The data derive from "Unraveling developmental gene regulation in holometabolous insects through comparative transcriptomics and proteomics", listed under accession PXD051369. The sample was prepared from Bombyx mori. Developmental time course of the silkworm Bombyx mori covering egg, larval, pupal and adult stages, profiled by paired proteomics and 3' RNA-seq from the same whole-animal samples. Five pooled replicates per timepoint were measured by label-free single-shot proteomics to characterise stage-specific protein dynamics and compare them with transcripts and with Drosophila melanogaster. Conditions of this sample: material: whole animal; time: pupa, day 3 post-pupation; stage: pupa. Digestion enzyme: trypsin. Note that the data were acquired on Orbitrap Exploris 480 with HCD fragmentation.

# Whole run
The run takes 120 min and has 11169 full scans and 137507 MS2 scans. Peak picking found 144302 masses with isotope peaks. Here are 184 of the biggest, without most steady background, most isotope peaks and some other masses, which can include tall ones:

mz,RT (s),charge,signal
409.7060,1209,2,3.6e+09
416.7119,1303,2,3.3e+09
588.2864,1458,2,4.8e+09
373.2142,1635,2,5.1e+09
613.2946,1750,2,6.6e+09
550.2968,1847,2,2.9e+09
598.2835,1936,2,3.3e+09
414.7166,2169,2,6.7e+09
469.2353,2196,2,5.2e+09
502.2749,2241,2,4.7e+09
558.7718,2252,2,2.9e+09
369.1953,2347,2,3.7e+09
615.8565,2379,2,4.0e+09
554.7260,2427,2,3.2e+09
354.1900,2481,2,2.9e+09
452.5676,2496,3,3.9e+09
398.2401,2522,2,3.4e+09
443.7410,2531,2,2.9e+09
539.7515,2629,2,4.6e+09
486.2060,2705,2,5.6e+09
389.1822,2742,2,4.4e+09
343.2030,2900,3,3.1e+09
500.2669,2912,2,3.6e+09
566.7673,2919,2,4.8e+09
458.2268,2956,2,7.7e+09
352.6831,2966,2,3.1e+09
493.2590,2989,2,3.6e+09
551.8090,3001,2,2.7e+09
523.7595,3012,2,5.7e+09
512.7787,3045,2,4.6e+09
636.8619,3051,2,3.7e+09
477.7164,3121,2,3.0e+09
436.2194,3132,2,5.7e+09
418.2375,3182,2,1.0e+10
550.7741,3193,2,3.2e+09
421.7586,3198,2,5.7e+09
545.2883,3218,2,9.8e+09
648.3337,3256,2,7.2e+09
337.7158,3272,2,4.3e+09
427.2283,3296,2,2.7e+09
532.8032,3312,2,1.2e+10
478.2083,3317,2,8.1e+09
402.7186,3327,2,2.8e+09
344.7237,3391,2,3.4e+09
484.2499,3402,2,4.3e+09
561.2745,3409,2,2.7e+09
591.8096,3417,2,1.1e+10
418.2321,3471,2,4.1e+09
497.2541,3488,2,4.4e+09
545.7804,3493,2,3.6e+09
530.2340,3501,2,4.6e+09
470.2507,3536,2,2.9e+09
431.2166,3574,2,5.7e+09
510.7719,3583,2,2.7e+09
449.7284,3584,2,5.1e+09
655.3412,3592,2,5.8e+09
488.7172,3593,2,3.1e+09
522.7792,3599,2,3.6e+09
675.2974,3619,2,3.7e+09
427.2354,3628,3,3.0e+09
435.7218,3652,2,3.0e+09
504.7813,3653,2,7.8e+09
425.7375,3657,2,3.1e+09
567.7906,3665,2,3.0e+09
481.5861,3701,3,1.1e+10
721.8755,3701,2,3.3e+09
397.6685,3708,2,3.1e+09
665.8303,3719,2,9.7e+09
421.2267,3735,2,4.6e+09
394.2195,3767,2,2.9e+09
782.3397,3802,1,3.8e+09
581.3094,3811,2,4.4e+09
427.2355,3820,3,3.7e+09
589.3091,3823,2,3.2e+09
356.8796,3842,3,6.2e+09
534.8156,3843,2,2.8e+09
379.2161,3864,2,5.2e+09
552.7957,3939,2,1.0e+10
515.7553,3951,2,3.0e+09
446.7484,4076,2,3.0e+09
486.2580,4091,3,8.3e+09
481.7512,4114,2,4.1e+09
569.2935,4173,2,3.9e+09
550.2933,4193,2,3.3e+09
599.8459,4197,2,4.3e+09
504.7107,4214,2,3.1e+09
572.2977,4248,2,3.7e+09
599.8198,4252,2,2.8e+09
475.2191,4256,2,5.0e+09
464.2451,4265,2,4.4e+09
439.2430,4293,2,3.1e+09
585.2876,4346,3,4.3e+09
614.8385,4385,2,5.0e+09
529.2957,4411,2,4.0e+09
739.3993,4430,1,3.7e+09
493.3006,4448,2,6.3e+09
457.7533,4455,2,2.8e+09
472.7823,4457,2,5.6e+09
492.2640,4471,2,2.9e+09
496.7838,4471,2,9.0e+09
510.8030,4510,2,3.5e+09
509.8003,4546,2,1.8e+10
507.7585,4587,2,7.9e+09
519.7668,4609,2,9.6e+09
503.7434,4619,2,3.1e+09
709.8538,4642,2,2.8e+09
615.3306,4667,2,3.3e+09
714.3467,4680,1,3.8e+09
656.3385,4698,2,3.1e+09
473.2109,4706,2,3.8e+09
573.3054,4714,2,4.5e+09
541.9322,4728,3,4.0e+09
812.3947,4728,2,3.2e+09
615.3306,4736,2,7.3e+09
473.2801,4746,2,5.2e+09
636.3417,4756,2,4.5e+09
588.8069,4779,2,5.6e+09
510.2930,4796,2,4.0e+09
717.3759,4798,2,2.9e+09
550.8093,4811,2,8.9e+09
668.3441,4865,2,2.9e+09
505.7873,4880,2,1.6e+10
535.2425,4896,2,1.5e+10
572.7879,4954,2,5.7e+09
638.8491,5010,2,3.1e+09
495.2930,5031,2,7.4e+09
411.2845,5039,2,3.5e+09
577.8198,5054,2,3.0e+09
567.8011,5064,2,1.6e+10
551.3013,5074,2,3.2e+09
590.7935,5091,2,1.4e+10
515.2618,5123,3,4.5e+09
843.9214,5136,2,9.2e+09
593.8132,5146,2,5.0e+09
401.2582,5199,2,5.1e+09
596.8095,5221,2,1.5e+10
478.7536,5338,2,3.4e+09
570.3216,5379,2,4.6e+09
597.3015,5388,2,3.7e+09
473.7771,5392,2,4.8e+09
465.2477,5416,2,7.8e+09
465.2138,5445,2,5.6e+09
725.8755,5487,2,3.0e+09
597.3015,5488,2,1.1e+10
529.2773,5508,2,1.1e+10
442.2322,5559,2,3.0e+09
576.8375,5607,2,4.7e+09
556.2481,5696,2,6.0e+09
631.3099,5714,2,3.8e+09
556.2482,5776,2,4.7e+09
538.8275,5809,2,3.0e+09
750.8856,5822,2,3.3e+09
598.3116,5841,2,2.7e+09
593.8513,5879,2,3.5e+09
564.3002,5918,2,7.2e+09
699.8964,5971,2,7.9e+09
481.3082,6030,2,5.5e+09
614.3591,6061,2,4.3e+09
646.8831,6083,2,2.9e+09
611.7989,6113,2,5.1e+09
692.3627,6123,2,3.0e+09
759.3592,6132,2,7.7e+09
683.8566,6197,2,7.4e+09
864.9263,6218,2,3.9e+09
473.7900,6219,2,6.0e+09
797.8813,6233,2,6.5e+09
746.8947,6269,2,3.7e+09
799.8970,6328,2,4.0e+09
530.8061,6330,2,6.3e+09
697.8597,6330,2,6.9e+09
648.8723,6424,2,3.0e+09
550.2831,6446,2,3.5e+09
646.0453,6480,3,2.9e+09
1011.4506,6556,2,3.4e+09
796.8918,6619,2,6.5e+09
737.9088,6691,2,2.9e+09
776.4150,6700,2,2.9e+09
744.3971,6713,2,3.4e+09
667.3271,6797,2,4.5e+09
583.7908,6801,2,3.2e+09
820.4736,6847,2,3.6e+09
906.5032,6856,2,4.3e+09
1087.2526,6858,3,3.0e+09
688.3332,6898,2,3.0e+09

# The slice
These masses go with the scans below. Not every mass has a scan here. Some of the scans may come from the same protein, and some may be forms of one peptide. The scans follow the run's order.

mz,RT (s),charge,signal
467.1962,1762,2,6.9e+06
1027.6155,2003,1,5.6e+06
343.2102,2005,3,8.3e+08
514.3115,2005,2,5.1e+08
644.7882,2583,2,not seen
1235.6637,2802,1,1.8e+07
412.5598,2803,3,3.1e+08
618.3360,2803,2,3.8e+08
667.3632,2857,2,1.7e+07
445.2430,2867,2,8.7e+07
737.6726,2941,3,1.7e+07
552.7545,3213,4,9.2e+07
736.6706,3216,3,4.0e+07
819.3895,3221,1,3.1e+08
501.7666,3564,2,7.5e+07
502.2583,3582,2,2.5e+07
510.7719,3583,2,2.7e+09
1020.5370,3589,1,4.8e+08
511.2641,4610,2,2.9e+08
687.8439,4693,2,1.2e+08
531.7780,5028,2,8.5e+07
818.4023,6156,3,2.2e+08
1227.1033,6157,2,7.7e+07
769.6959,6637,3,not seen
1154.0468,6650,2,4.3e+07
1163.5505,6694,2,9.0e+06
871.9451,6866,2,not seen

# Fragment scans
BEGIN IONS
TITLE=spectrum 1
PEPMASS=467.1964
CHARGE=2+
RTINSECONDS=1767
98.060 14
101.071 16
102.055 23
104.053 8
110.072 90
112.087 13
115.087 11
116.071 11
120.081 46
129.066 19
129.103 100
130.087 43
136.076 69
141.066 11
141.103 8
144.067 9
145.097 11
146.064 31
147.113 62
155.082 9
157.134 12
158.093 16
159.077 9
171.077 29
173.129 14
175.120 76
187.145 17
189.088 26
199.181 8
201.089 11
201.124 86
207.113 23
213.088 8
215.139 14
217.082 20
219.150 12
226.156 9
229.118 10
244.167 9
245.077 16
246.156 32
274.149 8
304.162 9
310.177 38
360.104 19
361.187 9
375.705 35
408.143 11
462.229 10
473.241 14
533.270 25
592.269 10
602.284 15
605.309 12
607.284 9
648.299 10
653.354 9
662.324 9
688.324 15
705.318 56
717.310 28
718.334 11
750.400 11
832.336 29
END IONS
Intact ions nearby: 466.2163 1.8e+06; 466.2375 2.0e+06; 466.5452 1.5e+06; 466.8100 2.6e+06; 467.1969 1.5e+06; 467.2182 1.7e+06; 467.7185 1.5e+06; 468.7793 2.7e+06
Identified fragments:
- 147.113: y1 +K
- 310.177: y2 +Y
- 473.241: y3 +Y
- 602.284: y4 +E
- 717.310: y5 +D
- 832.336: y6 +D
- 217.082: b2 +TD
- 129.103: y1-H2O
- 130.087: y1-NH3
- 189.088: a2
- 360.104: internal-DDE
- 408.143: internal-DEY
- 102.055: E immonium
- 136.076: Y immonium
Putative IDs:
#1 TDDEYYK (99%)

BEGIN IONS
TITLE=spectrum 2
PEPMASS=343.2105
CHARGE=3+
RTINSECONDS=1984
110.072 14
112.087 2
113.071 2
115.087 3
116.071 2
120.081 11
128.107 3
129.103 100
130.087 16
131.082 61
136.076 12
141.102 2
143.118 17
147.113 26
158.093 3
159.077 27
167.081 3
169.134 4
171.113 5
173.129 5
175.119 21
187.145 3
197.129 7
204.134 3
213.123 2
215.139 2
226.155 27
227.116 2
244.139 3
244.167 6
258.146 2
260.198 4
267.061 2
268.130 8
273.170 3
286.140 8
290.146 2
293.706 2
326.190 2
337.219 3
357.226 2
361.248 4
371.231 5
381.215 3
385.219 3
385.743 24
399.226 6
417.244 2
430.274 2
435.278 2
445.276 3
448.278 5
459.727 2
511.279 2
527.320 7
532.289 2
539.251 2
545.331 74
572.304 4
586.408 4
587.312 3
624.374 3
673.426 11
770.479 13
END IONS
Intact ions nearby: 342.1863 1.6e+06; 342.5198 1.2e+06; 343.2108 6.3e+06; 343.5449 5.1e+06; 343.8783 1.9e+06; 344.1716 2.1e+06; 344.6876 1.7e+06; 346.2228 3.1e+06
Identified fragments:
- 147.113: y1 +K
- 260.198: y2 +I
- 361.248: y3 +T
- 448.278: y4 +S
- 545.331: y5 +P
- 273.170: y5++
- 673.426: y6 +K
- 337.219: y6++
- 770.479: y7 +P
- 385.743: y7++
- 435.278: y8++ +V
- 159.077: b2 +SA
- 258.146: b3 +V
- 129.103: y1-H2O
- 130.087: y1-NH3
- 527.320: y5-H2O
- 131.082: a2
- 143.118: internal-AV-CO
- 169.134: internal-VP-CO
- 171.113: internal-AV
- 187.145: internal-TI-CO
- 197.129: internal-VP
- 215.139: internal-TI
- 226.155: internal-PK
- 268.130: internal-PST-H2O
- 286.140: internal-PST
- 399.226: internal-PSTI
- 624.374: internal-PKPSTI
Putative IDs:
#1 SAVPKPSTIK (99%)

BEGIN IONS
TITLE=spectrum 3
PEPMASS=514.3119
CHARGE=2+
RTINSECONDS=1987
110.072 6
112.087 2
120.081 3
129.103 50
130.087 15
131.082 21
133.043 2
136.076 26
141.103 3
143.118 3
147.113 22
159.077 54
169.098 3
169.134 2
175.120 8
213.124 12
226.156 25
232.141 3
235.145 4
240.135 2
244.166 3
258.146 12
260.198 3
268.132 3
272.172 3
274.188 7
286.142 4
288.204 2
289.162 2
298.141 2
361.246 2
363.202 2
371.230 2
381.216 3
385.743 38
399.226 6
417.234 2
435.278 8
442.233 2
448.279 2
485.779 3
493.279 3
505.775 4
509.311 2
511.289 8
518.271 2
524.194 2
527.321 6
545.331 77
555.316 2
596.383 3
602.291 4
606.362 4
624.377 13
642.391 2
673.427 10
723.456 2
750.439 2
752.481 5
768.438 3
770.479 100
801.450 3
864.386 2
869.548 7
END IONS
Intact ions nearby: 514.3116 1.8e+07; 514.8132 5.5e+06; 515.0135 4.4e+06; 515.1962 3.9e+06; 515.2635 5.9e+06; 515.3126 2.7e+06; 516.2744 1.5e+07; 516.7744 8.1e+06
Same neutral mass as scan 2, in a different charge state and at about the same time. Shared peaks include that scan's y2, y3, y4, y5, y6, y7, y7++ and y8++.
Identified fragments:
- 147.113: y1 +K
- 260.198: y2 +I
- 361.246: y3 +T
- 448.279: y4 +S
- 545.331: y5 +P
- 673.427: y6 +K
- 770.479: y7 +P
- 385.743: y7++
- 869.548: y8 +V
- 435.278: y8++
- 159.077: b2 +SA
- 258.146: b3 +V
- 129.103: y1-H2O
- 130.087: y1-NH3
- 527.321: y5-H2O
- 240.135: b3-H2O
- 131.082: a2
- 226.156: internal-PK
- 268.132: internal-PST-H2O
- 286.142: internal-PST
- 399.226: internal-PSTI
- 511.289: internal-PKPST
- 624.377: internal-PKPSTI
Putative IDs:
#1 SAVPKPSTIK (99%)

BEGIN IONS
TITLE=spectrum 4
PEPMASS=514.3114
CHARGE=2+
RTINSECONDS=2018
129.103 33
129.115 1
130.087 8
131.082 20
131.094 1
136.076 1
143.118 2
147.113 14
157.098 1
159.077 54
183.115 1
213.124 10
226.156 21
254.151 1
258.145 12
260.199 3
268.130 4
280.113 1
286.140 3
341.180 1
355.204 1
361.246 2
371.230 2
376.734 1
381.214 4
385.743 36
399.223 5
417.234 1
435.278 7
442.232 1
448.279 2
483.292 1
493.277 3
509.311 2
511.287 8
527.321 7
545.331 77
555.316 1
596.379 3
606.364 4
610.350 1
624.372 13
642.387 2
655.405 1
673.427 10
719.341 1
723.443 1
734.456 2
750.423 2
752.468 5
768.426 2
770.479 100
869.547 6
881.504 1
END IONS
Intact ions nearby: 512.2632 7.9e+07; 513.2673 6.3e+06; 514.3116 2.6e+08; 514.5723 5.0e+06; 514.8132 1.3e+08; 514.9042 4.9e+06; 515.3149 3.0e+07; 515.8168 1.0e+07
The same precursor as scan 3. The peaks in common include that scan's y3, y4, y5, y6, y7, y7++, y8 and y8++.
Identified fragments:
- 147.113: y1 +K
- 260.199: y2 +I
- 361.246: y3 +T
- 448.279: y4 +S
- 545.331: y5 +P
- 673.427: y6 +K
- 770.479: y7 +P
- 385.743: y7++
- 869.547: y8 +V
- 435.278: y8++
- 159.077: b2 +SA
- 258.145: b3 +V
- 483.292: b5 +PK
- 768.426: b8 +PST
- 881.504: b9 +I
- 129.103: y1-H2O
- 130.087: y1-NH3
- 527.321: y5-H2O
- 752.468: y7-H2O
- 376.734: y7-H2O++
- 750.423: b8-H2O
- 131.082: a2
- 226.156: internal-PK
- 268.130: internal-PST-H2O
- 286.140: internal-PST
- 399.223: internal-PSTI
- 511.287: internal-PKPST
- 624.372: internal-PKPSTI
Putative IDs:
#1 SAVPKPSTIK (99%)

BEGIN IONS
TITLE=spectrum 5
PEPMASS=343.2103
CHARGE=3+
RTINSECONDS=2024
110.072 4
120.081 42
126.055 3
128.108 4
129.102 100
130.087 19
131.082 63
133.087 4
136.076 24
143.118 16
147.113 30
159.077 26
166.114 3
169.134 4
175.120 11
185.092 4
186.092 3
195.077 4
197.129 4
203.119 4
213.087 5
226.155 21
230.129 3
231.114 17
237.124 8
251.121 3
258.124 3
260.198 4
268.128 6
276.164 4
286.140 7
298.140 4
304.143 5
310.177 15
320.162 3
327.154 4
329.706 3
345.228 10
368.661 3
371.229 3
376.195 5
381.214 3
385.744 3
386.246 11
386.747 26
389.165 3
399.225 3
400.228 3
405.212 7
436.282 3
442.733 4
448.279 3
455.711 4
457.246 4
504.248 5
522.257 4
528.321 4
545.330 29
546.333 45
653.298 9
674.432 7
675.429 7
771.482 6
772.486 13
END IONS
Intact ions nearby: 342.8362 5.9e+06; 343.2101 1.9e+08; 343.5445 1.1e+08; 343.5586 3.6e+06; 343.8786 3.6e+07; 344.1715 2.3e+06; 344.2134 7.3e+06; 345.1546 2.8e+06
Same neutral mass as scan 3, at another charge. Recurring here: that scan's b2, y1, y2, y4, y5 and y7++.
Identified fragments:
- 147.113: y1 +K
- 260.198: y2 +I
- 448.279: y4 +ST
- 545.330: y5 +P
- 385.744: y7++ +PK
- 159.077: b2 +SA
- 129.102: y1-H2O
- 130.087: y1-NH3
- 131.082: a2
- 268.128: internal-PST-H2O
- 286.140: internal-PST
- 399.225: internal-PSTI
Putative IDs:
#1 SAVPKPSTIK (99%)

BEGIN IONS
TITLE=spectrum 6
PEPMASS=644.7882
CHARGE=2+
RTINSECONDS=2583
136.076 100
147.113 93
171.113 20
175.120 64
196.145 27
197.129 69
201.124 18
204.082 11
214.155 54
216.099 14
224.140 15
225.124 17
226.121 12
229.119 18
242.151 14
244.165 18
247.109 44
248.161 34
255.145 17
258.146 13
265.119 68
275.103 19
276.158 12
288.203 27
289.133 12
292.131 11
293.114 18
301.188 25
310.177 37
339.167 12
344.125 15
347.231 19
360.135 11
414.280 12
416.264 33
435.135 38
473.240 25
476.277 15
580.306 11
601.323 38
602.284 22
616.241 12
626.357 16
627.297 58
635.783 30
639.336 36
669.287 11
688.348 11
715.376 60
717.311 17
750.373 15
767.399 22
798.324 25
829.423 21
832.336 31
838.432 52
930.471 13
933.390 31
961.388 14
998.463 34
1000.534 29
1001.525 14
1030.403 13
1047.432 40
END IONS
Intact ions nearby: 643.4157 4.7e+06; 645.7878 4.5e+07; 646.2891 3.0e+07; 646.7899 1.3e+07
Compared with scan 1, the neutral mass is about 355.18 Da heavier. Shared peaks include that scan's y1, y2, y3, y4, y5 and y6.
Identified fragments:
- 147.113: y1 +K
- 310.177: y2 +Y
- 473.240: y3 +Y
- 602.284: y4 +E
- 717.311: y5 +D
- 832.336: y6 +D
- 933.390: y7 +T
- 1047.432: y8 +N
- 242.151: b2 +QL
- 1030.403: y8-NH3
- 224.140: b2-H2O
- 225.124: b2-NH3
- 339.167: b3-NH3
- 669.287: b6-H2O
- 798.324: b7-H2O
- 961.388: b8-H2O
- 214.155: a2
- 635.783: parent-H2O++
- 136.076: Y immonium
Putative IDs:
#1 QLNTDDEYYK (99%)

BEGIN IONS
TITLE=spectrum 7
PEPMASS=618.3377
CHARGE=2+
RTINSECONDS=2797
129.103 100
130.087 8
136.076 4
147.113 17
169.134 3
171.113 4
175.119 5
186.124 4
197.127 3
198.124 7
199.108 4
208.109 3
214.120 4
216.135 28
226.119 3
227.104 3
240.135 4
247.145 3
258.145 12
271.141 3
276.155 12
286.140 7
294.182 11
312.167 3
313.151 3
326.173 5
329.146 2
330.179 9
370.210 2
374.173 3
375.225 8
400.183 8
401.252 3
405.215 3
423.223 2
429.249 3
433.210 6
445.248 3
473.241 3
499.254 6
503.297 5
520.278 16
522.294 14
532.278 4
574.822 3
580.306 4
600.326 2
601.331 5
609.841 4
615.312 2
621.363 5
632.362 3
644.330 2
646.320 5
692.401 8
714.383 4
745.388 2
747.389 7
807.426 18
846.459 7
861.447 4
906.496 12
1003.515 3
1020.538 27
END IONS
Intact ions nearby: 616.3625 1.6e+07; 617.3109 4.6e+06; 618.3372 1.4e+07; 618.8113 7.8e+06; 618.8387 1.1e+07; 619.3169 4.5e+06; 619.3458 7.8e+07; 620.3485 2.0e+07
Identified fragments:
- 147.113: y1 +K
- 276.155: y2 +E
- 375.225: y3 +V
- 522.294: y4 +F
- 621.363: y5 +V
- 692.401: y6 +A
- 807.426: y7 +D
- 906.496: y8 +V
- 1020.538: y9 +N
- 574.822: y10++ +K
- 216.135: b2 +SK
- 330.179: b3 +N
- 429.249: b4 +V
- 615.312: b6 +DA
- 714.383: b7 +V
- 861.447: b8 +F
- 129.103: y1-H2O
- 130.087: y1-NH3
- 258.145: y2-H2O
- 1003.515: y9-NH3
- 198.124: b2-H2O
- 199.108: b2-NH3
- 312.167: b3-H2O
- 313.151: b3-NH3
- 401.252: a4
- 171.113: internal-AV
- 186.124: internal-NV-CO
- 214.120: internal-NV
- 247.145: internal-VF
- 286.140: internal-VDA
- 329.146: internal-NVD
- 400.183: internal-NVDA
- 433.210: internal-DAVF
Putative IDs:
#1 SKNVDAVFVEK (99%)

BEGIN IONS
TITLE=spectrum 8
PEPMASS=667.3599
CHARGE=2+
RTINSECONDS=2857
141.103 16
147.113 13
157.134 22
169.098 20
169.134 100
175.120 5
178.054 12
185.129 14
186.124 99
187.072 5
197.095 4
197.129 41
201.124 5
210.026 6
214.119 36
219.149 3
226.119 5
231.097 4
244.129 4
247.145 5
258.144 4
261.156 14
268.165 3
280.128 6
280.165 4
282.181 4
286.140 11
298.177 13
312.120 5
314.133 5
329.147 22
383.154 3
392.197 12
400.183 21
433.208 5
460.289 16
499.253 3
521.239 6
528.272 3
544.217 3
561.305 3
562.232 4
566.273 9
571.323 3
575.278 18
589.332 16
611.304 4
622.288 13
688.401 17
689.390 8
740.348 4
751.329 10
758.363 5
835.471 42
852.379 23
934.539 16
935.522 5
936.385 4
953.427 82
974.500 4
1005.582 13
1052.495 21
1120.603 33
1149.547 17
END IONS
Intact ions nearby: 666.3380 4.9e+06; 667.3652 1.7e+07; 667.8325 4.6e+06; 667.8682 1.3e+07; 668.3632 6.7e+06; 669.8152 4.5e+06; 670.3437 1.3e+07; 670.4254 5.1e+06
Identified fragments:
- 147.113: y1 +K
- 460.289: y3 +K[Carbamidomethyl]Q
- 589.332: y4 +E
- 688.401: y5 +V
- 835.471: y6 +F
- 934.539: y7 +V
- 1005.582: y8 +A
- 1120.603: y9 +D
- 214.119: b2 +NV
- 329.147: b3 +D
- 400.183: b4 +A
- 499.253: b5 +V
- 258.144: y2-NH3
- 571.323: y4-H2O
- 197.095: b2-NH3
- 312.120: b3-NH3
- 383.154: b4-NH3
- 186.124: a2
- 286.140: internal-VDA
- 433.208: internal-DAVF
- 561.305: internal-FVEK[Carbamidomethyl]
Putative IDs:
#1 NVDAVFVEK[Carbamidomethyl]QK (75%)

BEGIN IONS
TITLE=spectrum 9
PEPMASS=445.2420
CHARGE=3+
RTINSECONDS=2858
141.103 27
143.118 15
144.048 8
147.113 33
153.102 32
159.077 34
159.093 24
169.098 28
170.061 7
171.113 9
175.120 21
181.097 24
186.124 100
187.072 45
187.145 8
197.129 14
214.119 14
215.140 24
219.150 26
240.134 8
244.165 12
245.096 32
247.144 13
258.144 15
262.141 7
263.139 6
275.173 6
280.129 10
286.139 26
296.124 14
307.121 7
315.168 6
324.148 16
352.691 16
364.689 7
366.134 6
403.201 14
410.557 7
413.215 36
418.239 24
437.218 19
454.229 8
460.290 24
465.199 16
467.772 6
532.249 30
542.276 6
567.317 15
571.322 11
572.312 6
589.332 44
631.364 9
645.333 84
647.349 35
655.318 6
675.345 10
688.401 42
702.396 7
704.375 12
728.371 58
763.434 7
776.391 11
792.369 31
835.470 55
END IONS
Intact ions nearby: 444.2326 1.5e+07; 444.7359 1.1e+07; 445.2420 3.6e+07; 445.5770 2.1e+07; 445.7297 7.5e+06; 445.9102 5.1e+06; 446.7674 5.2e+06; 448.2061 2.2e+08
Identified fragments:
- 147.113: y1 +K
- 275.173: y2 +Q
- 460.290: y3 +K[Carbamidomethyl]
- 589.332: y4 +E
- 688.401: y5 +V
- 835.470: y6 +F
- 418.239: y6++
- 467.772: y7++ +V
- 214.119: b2 +NV
- 258.144: y2-NH3
- 571.322: y4-H2O
- 728.371: b7-NH3
- 186.124: a2
- 286.139: internal-VDA
Putative IDs:
#1 NVDAVFVEK[Carbamidomethyl]QK (90%)

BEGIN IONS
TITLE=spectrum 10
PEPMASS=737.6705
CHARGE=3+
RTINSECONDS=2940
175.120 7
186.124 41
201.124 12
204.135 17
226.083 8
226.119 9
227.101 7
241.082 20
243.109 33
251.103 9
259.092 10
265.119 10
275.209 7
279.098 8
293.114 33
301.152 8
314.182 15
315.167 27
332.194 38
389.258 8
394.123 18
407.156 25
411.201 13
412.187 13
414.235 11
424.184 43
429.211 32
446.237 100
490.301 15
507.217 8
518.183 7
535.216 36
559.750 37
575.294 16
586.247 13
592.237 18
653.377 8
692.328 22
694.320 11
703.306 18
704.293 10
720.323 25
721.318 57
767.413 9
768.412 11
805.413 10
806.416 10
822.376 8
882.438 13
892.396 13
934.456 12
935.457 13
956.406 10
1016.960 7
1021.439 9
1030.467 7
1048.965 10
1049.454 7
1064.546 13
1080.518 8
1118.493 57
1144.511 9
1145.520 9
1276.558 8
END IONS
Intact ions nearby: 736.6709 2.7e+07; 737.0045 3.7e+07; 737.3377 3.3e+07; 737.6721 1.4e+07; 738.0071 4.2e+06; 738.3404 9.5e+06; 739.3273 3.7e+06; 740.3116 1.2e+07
Identified fragments:
- 275.209: y2 +KK
- 389.258: y3 +N
- 490.301: y4 +T
- 767.413: y6 +NY
- 882.438: y7 +D
- 1144.511: y9 +N[Deamidated]M[Oxidation]
- 414.235: b4
- 692.328: b6 +YD
- 805.413: b7 +I
- 934.456: b8 +E
- 768.412: y6 iso1
- 806.416: b7 iso1
- 935.457: b8 iso1
- 1145.520: y9 iso1
Putative IDs:
#1 IGKDYDIEMN[Deamidated]M[Oxidation]DNYTNKK picked at isotope +2 (40%)
#2 IGKDYDIEM[Oxidation]NMDNYTNKK picked at isotope +3 (30%)
#3 IGKDYDIEMNM[Oxidation]DNYTNKK picked at isotope +3 (20%)

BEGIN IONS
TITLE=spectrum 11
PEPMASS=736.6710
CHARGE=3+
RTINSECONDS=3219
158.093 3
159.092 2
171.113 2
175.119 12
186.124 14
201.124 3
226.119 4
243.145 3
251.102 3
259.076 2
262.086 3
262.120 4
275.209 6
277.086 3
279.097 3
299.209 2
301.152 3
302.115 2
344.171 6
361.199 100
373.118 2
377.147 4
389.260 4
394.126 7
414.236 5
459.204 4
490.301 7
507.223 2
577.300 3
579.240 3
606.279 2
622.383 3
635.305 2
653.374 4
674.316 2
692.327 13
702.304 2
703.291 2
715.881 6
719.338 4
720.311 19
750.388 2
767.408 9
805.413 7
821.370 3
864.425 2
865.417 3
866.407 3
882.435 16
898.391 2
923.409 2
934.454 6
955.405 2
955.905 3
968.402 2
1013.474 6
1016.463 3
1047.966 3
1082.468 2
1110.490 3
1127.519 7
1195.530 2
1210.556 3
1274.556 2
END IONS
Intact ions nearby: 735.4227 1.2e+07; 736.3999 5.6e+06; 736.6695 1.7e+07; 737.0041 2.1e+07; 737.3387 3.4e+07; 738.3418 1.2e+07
Identified fragments:
- 275.209: y2 +KK
- 490.301: y4 +TN
- 767.408: y6 +NY
- 882.435: y7 +D
- 1013.474: y8 +M
- 1127.519: y9 +N
- 1274.556: y10 +M[Oxidation]
- 702.304: y11++ +E
- 955.405: y15++
- 1047.966: y17++ +GK
- 171.113: b2 +IG
- 299.209: b3 +K
- 414.236: b4 +D
- 577.300: b5 +Y
- 692.327: b6 +D
- 805.413: b7 +I
- 934.454: b8 +E
- 1195.530: b10 +M[Oxidation]N
- 864.425: y7-H2O
- 865.417: y7-NH3
- 1110.490: y9-NH3
- 1210.556: y10-CH4SO
- 923.409: y15-CH4SO++
- 674.316: b6-H2O
- 301.152: internal-GKD
- 394.126: internal-DYD
- 955.905: y15++ iso1
Putative IDs:
#1 IGKDYDIEM[Oxidation]NMDNYTNKK (99%)

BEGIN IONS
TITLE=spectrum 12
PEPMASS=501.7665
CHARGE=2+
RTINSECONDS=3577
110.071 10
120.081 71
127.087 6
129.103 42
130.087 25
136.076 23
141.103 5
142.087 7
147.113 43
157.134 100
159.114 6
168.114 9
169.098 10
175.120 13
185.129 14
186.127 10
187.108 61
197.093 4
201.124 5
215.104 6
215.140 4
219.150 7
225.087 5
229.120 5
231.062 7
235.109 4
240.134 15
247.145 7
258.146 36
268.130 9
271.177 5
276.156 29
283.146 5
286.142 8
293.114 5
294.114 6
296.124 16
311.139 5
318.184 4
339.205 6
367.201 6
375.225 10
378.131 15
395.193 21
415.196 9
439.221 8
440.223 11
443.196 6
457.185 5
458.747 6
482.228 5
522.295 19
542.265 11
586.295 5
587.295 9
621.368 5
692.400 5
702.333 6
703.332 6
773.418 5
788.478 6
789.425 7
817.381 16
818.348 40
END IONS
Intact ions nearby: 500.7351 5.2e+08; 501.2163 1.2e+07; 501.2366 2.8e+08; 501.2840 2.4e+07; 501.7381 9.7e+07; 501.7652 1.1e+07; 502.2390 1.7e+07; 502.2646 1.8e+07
Compared with scan 7, the neutral mass is about 233.14 Da lighter. The peaks in common include scan 7's y1, y2, y3, y4, y5 and y6.
Identified fragments:
- 147.113: y1 +K
- 276.156: y2 +E
- 375.225: y3 +V
- 522.295: y4 +F
- 621.368: y5 +V
- 692.400: y6 +A
- 789.425: y7 +D[Dehydrated]
- 311.139: b3 +NVD[Dehydrated]
- 129.103: y1-H2O
- 130.087: y1-NH3
- 258.146: y2-H2O
- 197.093: b2-NH3
- 294.114: b3-NH3
- 186.127: a2
- 268.130: internal-VD[Dehydrated]A
- 318.184: internal-AVF
- 367.201: internal-VD[Dehydrated]AV
- 120.081: F immonium
Putative IDs:
#1 NVD[Dehydrated]AVFVEK (90%)

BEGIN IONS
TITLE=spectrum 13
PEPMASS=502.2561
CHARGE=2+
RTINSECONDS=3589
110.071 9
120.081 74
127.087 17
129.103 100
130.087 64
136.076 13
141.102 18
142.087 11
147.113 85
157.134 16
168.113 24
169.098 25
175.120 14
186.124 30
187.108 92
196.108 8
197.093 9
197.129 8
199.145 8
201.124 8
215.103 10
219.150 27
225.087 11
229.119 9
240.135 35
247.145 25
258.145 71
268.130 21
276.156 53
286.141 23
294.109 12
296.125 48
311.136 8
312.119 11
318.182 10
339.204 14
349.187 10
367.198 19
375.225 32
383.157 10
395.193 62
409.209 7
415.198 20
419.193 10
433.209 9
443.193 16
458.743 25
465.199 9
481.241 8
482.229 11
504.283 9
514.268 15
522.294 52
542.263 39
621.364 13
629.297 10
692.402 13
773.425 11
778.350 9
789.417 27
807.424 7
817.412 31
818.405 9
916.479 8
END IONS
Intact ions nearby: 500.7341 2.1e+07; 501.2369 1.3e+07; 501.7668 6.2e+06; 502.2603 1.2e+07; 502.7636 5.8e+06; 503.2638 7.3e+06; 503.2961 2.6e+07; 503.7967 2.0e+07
Identified fragments:
- 147.113: y1 +K
- 276.156: y2 +E
- 375.225: y3 +V
- 522.294: y4 +F
- 621.364: y5 +V
- 692.402: y6 +A
- 807.424: y7 +D
- 197.093: b2 +N[Ammonia-loss]V
- 312.119: b3 +D
- 383.157: b4 +A
- 482.229: b5 +V
- 629.297: b6 +F
- 129.103: y1-H2O
- 130.087: y1-NH3
- 258.145: y2-H2O
- 504.283: y4-H2O
- 789.417: y7-H2O
- 294.109: b3-H2O
- 465.199: b5-NH3
- 169.098: a2
- 286.141: internal-VDA
- 318.182: internal-AVF
- 433.209: internal-DAVF
- 120.081: F immonium
Putative IDs:
#1 N[Ammonia-loss]VDAVFVEK (40%)

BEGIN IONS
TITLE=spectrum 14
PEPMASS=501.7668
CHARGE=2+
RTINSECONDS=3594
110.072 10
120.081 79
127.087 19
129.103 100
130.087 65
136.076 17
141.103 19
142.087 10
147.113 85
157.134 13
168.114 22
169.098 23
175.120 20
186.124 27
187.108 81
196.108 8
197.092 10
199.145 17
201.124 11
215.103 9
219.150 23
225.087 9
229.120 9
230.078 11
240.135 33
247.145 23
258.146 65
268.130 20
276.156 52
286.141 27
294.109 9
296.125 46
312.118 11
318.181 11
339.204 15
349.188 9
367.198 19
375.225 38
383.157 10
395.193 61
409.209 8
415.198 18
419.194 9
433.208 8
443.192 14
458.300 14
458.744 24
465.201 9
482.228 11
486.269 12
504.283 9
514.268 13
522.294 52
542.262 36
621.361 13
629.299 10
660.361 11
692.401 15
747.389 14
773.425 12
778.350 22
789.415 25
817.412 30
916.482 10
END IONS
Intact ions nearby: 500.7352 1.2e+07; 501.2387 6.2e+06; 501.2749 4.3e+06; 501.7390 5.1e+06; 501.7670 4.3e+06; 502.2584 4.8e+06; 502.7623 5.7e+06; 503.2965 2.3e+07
The same precursor as scan 12 and at about the same time. Recurring here: scan 12's y1, y2, y3, y4, y5, y6 and y7.
Identified fragments:
- 147.113: y1 +K
- 276.156: y2 +E
- 375.225: y3 +V
- 522.294: y4 +F
- 621.361: y5 +V
- 692.401: y6 +A
- 789.415: y7 +D[Dehydrated]
- 129.103: y1-H2O
- 130.087: y1-NH3
- 258.146: y2-H2O
- 504.283: y4-H2O
- 196.108: b2-H2O
- 197.092: b2-NH3
- 294.109: b3-NH3
- 186.124: a2
- 268.130: internal-VD[Dehydrated]A
- 318.181: internal-AVF
- 367.198: internal-VD[Dehydrated]AV
- 415.198: internal-D[Dehydrated]AVF
- 120.081: F immonium
Putative IDs:
#1 NVD[Dehydrated]AVFVEK (90%)

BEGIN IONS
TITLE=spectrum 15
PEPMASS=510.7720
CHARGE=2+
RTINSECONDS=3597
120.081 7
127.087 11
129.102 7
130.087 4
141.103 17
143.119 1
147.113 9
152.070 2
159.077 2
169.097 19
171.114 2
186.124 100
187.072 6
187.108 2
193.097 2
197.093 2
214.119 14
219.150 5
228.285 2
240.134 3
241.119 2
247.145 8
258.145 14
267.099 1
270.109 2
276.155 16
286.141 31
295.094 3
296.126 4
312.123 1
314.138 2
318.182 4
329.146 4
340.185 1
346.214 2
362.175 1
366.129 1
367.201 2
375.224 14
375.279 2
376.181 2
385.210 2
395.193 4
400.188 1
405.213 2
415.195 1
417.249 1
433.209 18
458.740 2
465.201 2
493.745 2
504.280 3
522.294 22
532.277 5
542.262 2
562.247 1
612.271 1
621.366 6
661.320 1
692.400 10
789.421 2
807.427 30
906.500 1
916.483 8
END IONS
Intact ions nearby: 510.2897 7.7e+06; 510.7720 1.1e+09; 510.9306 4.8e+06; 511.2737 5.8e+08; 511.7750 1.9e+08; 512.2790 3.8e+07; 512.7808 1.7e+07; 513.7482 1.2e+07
Relative to scan 14, this peptide measures about 18.01 Da heavier. Shared peaks include scan 14's y1, y2, y3, y4, y5 and y6. Shifted by that mass: scan 14's y7 to 807.427.
Identified fragments:
- 147.113: y1 +K
- 276.155: y2 +E
- 375.224: y3 +V
- 522.294: y4 +F
- 621.366: y5 +V
- 692.400: y6 +A
- 807.427: y7 +D
- 906.500: y8 +V
- 214.119: b2 +NV
- 329.146: b3 +D
- 400.188: b4 +A
- 129.102: y1-H2O
- 130.087: y1-NH3
- 258.145: y2-H2O
- 504.280: y4-H2O
- 789.421: y7-H2O
- 197.093: b2-NH3
- 312.123: b3-NH3
- 186.124: a2
- 143.119: internal-AV-CO
- 159.077: internal-DA-CO
- 171.114: internal-AV
- 187.072: internal-DA
- 219.150: internal-VF-CO
- 247.145: internal-VF
- 286.141: internal-VDA
- 318.182: internal-AVF
- 346.214: internal-VFV
- 385.210: internal-VDAV
- 417.249: internal-AVFV
- 433.209: internal-DAVF
- 120.081: F immonium
Putative IDs:
#1 NVDAVFVEK (99%)

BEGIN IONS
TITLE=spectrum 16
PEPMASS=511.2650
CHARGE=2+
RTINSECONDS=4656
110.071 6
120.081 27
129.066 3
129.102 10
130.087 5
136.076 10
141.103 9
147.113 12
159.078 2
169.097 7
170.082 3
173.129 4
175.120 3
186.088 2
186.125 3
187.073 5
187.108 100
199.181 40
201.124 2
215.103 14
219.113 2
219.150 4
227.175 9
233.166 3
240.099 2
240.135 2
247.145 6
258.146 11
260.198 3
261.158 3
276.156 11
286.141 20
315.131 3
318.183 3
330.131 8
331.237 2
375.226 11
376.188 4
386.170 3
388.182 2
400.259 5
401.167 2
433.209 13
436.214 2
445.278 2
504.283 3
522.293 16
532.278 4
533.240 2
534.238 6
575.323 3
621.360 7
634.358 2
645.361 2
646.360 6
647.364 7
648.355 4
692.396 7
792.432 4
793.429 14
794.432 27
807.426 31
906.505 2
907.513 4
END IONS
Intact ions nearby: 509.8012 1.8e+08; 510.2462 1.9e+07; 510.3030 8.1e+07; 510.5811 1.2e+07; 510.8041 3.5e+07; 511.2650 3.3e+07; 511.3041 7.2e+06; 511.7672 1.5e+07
Against scan 15, the neutral mass is about 0.99 Da heavier. The peaks in common include scan 15's y1, y2, y3, y4, y5, y6 and y7. Moved by the same mass: scan 15's b2 to 215.103, b3 to 330.131, b4 to 401.167.
Identified fragments:
- 147.113: y1 +K
- 276.156: y2 +E
- 375.226: y3 +V
- 522.293: y4 +F
- 621.360: y5 +V
- 692.396: y6 +A
- 807.426: y7 +D
- 215.103: b2 +N[Deamidated]V
- 330.131: b3 +D
- 401.167: b4 +A
- 129.102: y1-H2O
- 130.087: y1-NH3
- 258.146: y2-H2O
- 504.283: y4-H2O
- 187.108: a2
- 159.078: internal-DA-CO
- 187.073: internal-DA
- 219.150: internal-VF-CO
- 247.145: internal-VF
- 286.141: internal-VDA
- 318.183: internal-AVF
- 376.188: internal-FVE
- 433.209: internal-DAVF
- 120.081: F immonium
Putative IDs:
#1 N[Deamidated]VDAVFVEK (99%)

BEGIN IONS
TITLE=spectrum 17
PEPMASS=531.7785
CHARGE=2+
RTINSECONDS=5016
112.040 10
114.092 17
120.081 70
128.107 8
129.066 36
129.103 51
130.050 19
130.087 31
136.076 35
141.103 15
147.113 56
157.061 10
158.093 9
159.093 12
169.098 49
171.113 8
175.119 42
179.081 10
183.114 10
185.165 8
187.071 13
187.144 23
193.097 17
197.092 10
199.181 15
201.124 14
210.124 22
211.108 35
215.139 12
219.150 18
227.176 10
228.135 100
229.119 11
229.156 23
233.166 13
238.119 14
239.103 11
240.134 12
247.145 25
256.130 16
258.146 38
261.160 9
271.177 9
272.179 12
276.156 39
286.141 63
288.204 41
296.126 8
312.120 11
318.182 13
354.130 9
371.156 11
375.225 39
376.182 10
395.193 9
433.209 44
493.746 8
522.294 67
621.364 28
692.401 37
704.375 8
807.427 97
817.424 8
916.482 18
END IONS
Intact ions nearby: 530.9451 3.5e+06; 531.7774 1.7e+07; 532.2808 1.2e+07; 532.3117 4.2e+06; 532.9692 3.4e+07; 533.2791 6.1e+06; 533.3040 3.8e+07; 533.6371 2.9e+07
Relative to scan 15, the neutral mass is about 42.01 Da heavier. Shared peaks include scan 15's y1, y2, y3, y4, y5, y6 and y7. Moved by the same mass: that scan's b2 to 256.130, b3 to 371.156.
Identified fragments:
- 147.113: y1 +K
- 276.156: y2 +E
- 375.225: y3 +V
- 522.294: y4 +F
- 621.364: y5 +V
- 692.401: y6 +A
- 807.427: y7 +D
- 157.061: b1 +[Acetyl]-N
- 256.130: b2 +V
- 371.156: b3 +D
- 129.103: y1-H2O
- 130.087: y1-NH3
- 258.146: y2-H2O
- 238.119: b2-H2O
- 239.103: b2-NH3
- 354.130: b3-NH3
- 129.066: a1
- 228.135: a2
- 171.113: internal-AV
- 187.071: internal-DA
- 201.124: internal-VE-CO
- 211.108: internal-VE-H2O
- 219.150: internal-VF-CO
- 229.119: internal-VE
- 247.145: internal-VF
- 286.141: internal-VDA
- 318.182: internal-AVF
- 433.209: internal-DAVF
- 120.081: F immonium
Putative IDs:
#1 [Acetyl]-NVDAVFVEK (75%)

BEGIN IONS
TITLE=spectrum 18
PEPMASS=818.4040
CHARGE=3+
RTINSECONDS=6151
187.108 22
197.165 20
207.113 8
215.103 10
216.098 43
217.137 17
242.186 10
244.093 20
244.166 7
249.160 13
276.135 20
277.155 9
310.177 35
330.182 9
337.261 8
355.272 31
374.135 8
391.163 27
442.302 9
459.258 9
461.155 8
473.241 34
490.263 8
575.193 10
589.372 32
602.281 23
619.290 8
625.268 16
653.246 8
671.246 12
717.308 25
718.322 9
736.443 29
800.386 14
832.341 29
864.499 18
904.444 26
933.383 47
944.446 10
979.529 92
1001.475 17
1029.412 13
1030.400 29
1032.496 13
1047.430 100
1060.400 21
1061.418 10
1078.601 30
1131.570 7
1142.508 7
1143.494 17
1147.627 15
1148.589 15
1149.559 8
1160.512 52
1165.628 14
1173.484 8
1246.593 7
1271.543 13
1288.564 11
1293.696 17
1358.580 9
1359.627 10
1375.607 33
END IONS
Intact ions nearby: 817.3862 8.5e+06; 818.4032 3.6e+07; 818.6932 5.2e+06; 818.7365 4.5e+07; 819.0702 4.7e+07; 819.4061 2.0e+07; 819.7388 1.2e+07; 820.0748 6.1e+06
Against scan 6, this peptide measures about 1164.63 Da heavier. The peaks in common include that scan's y2, y3, y4, y5, y6, y7 and y8.
Identified fragments:
- 310.177: y2 +YK
- 473.241: y3 +Y
- 602.281: y4 +E
- 717.308: y5 +D
- 832.341: y6 +D
- 933.383: y7 +T
- 1047.430: y8 +N
- 1160.512: y9 +L
- 1288.564: y10 +Q
- 1375.607: y11 +S
- 242.186: b2 +KI
- 355.272: b3 +L
- 442.302: b4 +S
- 589.372: b5 +F
- 736.443: b6 +F
- 864.499: b7 +Q
- 979.529: b8 +D
- 490.263: b8++
- 1078.601: b9 +V
- 1165.628: b10 +S
- 1293.696: b11 +Q
- 1029.412: y8-H2O
- 1030.400: y8-NH3
- 1142.508: y9-H2O
- 1143.494: y9-NH3
- 1271.543: y10-NH3
- 1358.580: y11-NH3
- 337.261: b3-H2O
- 1147.627: b10-H2O
- 1148.589: b10-NH3
- 187.108: internal-VS
- 215.103: internal-DV
- 216.098: internal-SQ
- 244.093: internal-QD
- 276.135: internal-FQ
- 391.163: internal-FQD
- 461.155: internal-TDDE
Putative IDs:
#1 KILSFFQDVSQLNTDDEYYK (99%)
Looks chimeric with: DMHGETPYEIMFGPDIC[Carbamidomethyl]GPGTK (3+, m/z 818.02): y5 459.258, y6 619.290, b6 671.246, y10 1001.475, b9 1060.400, b10 1173.484

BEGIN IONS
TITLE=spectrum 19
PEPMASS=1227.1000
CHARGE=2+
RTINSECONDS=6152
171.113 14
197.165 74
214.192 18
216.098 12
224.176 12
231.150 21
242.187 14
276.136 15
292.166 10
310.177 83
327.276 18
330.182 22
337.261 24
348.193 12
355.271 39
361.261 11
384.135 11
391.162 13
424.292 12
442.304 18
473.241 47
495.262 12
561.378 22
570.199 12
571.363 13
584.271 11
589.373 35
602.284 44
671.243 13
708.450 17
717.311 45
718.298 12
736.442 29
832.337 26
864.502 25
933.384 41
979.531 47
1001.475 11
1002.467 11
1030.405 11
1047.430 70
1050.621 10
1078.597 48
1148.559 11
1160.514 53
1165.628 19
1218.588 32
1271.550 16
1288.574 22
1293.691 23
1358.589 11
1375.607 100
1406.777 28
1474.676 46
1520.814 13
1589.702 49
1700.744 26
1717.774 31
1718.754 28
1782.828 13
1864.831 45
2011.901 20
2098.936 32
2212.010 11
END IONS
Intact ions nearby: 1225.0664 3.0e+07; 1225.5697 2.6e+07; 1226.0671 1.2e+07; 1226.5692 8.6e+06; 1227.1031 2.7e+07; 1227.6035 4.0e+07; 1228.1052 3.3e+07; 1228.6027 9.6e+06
The same neutral mass as scan 18, in a different charge state and at about the same time. Recurring here: that scan's y4, y5, y6, y7, y8, y9, y10 and y11.
Identified fragments:
- 310.177: y2 +YK
- 473.241: y3 +Y
- 602.284: y4 +E
- 717.311: y5 +D
- 832.337: y6 +D
- 933.384: y7 +T
- 1047.430: y8 +N
- 1160.514: y9 +L
- 1288.574: y10 +Q
- 1375.607: y11 +S
- 1474.676: y12 +V
- 1589.702: y13 +D
- 1717.774: y14 +Q
- 1864.831: y15 +F
- 2011.901: y16 +F
- 2098.936: y17 +S
- 2212.010: y18 +L
- 242.187: b2 +KI
- 355.271: b3 +L
- 442.304: b4 +S
- 589.373: b5 +F
- 736.442: b6 +F
- 864.502: b7 +Q
- 979.531: b8 +D
- 1078.597: b9 +V
- 1165.628: b10 +S
- 1293.691: b11 +Q
- 1406.777: b12 +L
- 1520.814: b13 +N
- 292.166: y2-H2O
- 584.271: y4-H2O
- 1030.405: y8-NH3
- 1271.550: y10-NH3
- 1358.589: y11-NH3
- 1700.744: y14-NH3
- 224.176: b2-H2O
- 337.261: b3-H2O
- 424.292: b4-H2O
- 571.363: b5-H2O
- 214.192: a2
- 327.276: a3
- 561.378: a5
- 708.450: a6
- 1218.588: parent-NH3++
- 216.098: internal-SQ
- 276.136: internal-FQ
- 330.182: internal-LSF-H2O
- 348.193: internal-LSF
- 391.162: internal-FQD
- 495.262: internal-LSFF
Putative IDs:
#1 KILSFFQDVSQLNTDDEYYK (99%)

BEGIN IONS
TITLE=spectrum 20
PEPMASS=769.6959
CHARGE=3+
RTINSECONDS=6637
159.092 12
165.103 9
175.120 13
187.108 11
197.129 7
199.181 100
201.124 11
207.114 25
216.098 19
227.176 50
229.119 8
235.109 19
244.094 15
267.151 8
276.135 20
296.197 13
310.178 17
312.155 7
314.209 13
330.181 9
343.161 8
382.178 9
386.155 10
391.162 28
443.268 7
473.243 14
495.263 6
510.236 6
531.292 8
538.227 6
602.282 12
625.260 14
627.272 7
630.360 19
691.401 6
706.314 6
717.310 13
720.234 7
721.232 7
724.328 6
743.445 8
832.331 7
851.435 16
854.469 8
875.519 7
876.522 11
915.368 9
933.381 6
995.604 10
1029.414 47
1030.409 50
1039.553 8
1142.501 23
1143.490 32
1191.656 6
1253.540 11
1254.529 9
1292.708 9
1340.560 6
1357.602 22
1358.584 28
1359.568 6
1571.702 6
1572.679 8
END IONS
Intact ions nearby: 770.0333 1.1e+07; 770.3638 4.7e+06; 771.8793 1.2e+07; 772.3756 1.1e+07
Relative to scan 19, the neutral mass is about 146.12 Da lighter. Shared peaks include that scan's y2, y3, y4, y5 and y6.
Identified fragments:
- 310.178: y2 +YK
- 473.243: y3 +Y
- 602.282: y4 +E
- 717.310: y5 +D
- 832.331: y6 +D
- 915.368: y7 +T[Dehydrated]
- 1029.414: y8 +N
- 1142.501: y9 +L
- 1357.602: y11 +SQ
- 1571.702: y13 +DV
- 227.176: b2 +IL
- 314.209: b3 +S
- 851.435: b7
- 1253.540: y10-NH3
- 627.272: y10-NH3++
- 1340.560: y11-NH3
- 296.197: b3-H2O
- 443.268: b4-H2O
- 199.181: a2
- 187.108: internal-VS
- 201.124: internal-LS
- 207.114: internal-SF-CO
- 216.098: internal-SQ
- 235.109: internal-SF
- 244.094: internal-QD
- 276.135: internal-FQ
- 343.161: internal-QDV
- 382.178: internal-SFF
- 391.162: internal-FQD
- 495.263: internal-LSFF
- 510.236: internal-SFFQ
- 538.227: internal-FFQD
- 1030.409: y8 iso1
Putative IDs:
#1 ILSFFQDVSQLNT[Dehydrated]DDEYYK (75%)
#2 ILSFFQDVSQLNTD[Dehydrated]DEYYK (10%)
Too few site-determining ions to place the modification firmly.

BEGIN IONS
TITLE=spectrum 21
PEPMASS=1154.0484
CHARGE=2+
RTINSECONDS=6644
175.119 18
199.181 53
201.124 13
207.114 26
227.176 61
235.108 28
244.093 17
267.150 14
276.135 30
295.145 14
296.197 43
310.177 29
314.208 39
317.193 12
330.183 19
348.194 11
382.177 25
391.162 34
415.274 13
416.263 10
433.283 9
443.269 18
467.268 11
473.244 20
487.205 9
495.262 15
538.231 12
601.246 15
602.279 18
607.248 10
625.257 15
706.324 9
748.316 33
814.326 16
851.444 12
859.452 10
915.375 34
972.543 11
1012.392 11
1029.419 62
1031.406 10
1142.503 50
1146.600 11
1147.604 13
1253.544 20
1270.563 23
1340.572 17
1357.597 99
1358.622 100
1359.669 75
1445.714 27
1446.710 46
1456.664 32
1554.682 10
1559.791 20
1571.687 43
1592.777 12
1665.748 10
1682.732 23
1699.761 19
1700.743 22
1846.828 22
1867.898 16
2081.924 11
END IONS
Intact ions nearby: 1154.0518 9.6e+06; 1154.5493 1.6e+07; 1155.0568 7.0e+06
Identified fragments:
- 310.177: y2 +YK
- 473.244: y3 +Y
- 602.279: y4 +E
- 814.326: y6 +D[Dehydrated]D
- 915.375: y7 +T
- 1029.419: y8 +N
- 1142.503: y9 +L
- 1270.563: y10 +Q
- 1357.597: y11 +S
- 1456.664: y12 +V
- 1571.687: y13 +D
- 1699.761: y14 +Q
- 1846.828: y15 +F
- 227.176: b2 +IL
- 314.208: b3 +S
- 1012.392: y8-NH3
- 1253.544: y10-NH3
- 1340.572: y11-NH3
- 1682.732: y14-NH3
- 296.197: b3-H2O
- 443.269: b4-H2O
- 199.181: a2
- 201.124: internal-LS
- 207.114: internal-SF-CO
- 235.108: internal-SF
- 244.093: internal-QD
- 267.150: internal-FF-CO
- 276.135: internal-FQ
- 295.145: internal-FF
- 330.183: internal-LSF-H2O
- 348.194: internal-LSF
- 382.177: internal-SFF
- 391.162: internal-FQD
- 495.262: internal-LSFF
- 538.231: internal-FFQD
Putative IDs:
#1 ILSFFQDVSQLNTD[Dehydrated]DEYYK (45%)
#2 ILSFFQDVSQLNTDD[Dehydrated]EYYK (45%)
Too few site-determining ions to place the modification firmly.

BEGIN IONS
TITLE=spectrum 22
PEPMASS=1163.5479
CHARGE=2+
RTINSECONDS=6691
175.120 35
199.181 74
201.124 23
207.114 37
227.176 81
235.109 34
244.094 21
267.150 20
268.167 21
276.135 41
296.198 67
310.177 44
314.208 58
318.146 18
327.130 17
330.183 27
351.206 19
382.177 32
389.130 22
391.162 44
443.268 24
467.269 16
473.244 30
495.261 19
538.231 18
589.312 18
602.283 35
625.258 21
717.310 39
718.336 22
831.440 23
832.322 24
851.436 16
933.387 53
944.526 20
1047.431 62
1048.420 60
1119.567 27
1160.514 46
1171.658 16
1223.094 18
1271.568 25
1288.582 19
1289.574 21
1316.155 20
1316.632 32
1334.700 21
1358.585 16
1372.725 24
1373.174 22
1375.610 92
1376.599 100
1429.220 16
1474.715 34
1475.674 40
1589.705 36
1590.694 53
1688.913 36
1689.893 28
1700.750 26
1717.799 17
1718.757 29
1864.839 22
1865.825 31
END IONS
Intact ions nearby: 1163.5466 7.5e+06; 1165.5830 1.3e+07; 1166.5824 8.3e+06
Identified fragments:
- 310.177: y2 +YK
- 473.244: y3 +Y
- 602.283: y4 +E
- 717.310: y5 +D
- 933.387: y7 +TD
- 1047.431: y8 +N
- 1160.514: y9 +L
- 1288.582: y10 +Q
- 1375.610: y11 +S
- 1589.705: y13 +DV
- 1864.839: y15 +FQ
- 227.176: b2 +IL
- 314.208: b3 +S
- 851.436: b7
- 1358.585: y11-NH3
- 1700.750: y14-NH3
- 296.198: b3-H2O
- 443.268: b4-H2O
- 199.181: a2
- 201.124: internal-LS
- 207.114: internal-SF-CO
- 235.109: internal-SF
- 244.094: internal-QD
- 276.135: internal-FQ
- 382.177: internal-SFF
- 391.162: internal-FQD
- 495.261: internal-LSFF
- 538.231: internal-FFQD
Putative IDs:
#1 ILSFFQDVSQLNTDDEYYK picked at isotope +1 (55%)
#2 ILSFFQDVSQ[Deamidated]LNTDDEYYK (25%)
#3 ILSFFQDVSQLN[Deamidated]TDDEYYK (5%)

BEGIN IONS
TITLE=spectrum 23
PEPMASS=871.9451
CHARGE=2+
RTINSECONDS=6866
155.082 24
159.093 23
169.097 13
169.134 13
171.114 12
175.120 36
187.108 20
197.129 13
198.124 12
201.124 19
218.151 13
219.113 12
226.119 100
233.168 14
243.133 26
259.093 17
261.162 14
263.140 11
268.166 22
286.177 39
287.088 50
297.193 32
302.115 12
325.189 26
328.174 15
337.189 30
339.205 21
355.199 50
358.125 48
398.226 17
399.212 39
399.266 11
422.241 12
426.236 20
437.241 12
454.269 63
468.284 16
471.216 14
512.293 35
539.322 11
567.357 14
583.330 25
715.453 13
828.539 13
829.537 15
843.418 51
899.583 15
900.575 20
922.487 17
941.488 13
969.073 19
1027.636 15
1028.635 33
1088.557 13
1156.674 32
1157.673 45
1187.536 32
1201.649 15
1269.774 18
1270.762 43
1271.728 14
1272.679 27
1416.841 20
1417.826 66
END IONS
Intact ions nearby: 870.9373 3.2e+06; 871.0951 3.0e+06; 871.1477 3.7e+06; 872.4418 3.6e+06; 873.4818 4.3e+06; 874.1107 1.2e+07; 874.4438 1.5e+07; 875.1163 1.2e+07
Identified fragments:
- 218.151: y2 +AK
- 941.488: y7
- 1088.557: y8 +F
- 1201.649: y9 +L
- 1272.679: y10 +A
- 287.088: b2 +[Acetyl]-DE
- 358.125: b3 +A
- 201.124: y2-NH3
- 259.093: a2
Putative IDs:
#1 [Acetyl]-DEAIALFHLFYYAK (35%)

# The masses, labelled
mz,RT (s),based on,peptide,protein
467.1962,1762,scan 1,TDDEYYK,SP2
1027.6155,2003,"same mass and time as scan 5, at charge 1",SAVPKPSTIK,SP2
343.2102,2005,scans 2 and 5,SAVPKPSTIK,SP2
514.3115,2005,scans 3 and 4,SAVPKPSTIK,SP2
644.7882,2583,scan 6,QLNTDDEYYK,SP2
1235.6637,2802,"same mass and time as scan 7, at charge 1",SKNVDAVFVEK,SP2
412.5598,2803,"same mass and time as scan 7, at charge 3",SKNVDAVFVEK,SP2
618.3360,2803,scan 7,SKNVDAVFVEK,SP2
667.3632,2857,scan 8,NVDAVFVEK[Carbamidomethyl]QK (uncertain),"SP2, if the peptide is right"
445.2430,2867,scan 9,NVDAVFVEK[Carbamidomethyl]QK,SP2
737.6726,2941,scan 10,IGKDYDIEMN[Deamidated]M[Oxidation]DNYTNKK picked at isotope +2 (modification uncertain),SP2
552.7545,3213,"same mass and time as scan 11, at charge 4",IGKDYDIEM[Oxidation]NMDNYTNKK,SP2
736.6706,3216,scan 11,IGKDYDIEM[Oxidation]NMDNYTNKK,SP2
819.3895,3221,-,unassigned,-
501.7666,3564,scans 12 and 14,NVD[Dehydrated]AVFVEK,SP2
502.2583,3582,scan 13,N[Ammonia-loss]VDAVFVEK (only a guess),"SP2, if the peptide is right"
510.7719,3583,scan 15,NVDAVFVEK,SP2
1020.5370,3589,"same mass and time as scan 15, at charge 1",NVDAVFVEK,SP2
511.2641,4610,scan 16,N[Deamidated]VDAVFVEK,SP2
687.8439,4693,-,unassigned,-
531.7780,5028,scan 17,[Acetyl]-NVDAVFVEK (uncertain),"SP2, if the peptide is right"
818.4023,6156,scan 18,KILSFFQDVSQLNTDDEYYK,SP2
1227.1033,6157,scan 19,KILSFFQDVSQLNTDDEYYK,SP2
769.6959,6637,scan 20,ILSFFQDVSQLNT[Dehydrated]DDEYYK (site uncertain),SP2
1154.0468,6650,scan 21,ILSFFQDVSQLNTD[Dehydrated]DEYYK (site uncertain),SP2
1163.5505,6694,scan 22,ILSFFQDVSQLNTDDEYYK picked at isotope +1 (modification uncertain),SP2
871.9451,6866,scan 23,[Acetyl]-DEAIALFHLFYYAK (only a guess),"a variant or close relative of SP2, if the peptide is right"

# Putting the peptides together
- Scans 1, 2, 3, 4, 5, 6, 7, 9, 10, 11, 12, 14, 15, 16, 18, 19, 20, 21 and 22: 9 peptides of Sex-specific storage-protein 2 (SP2, P20613). These scans cover residues 17-77 of its 704 residues. Scans 8, 13, 17 and 23 may belong here too.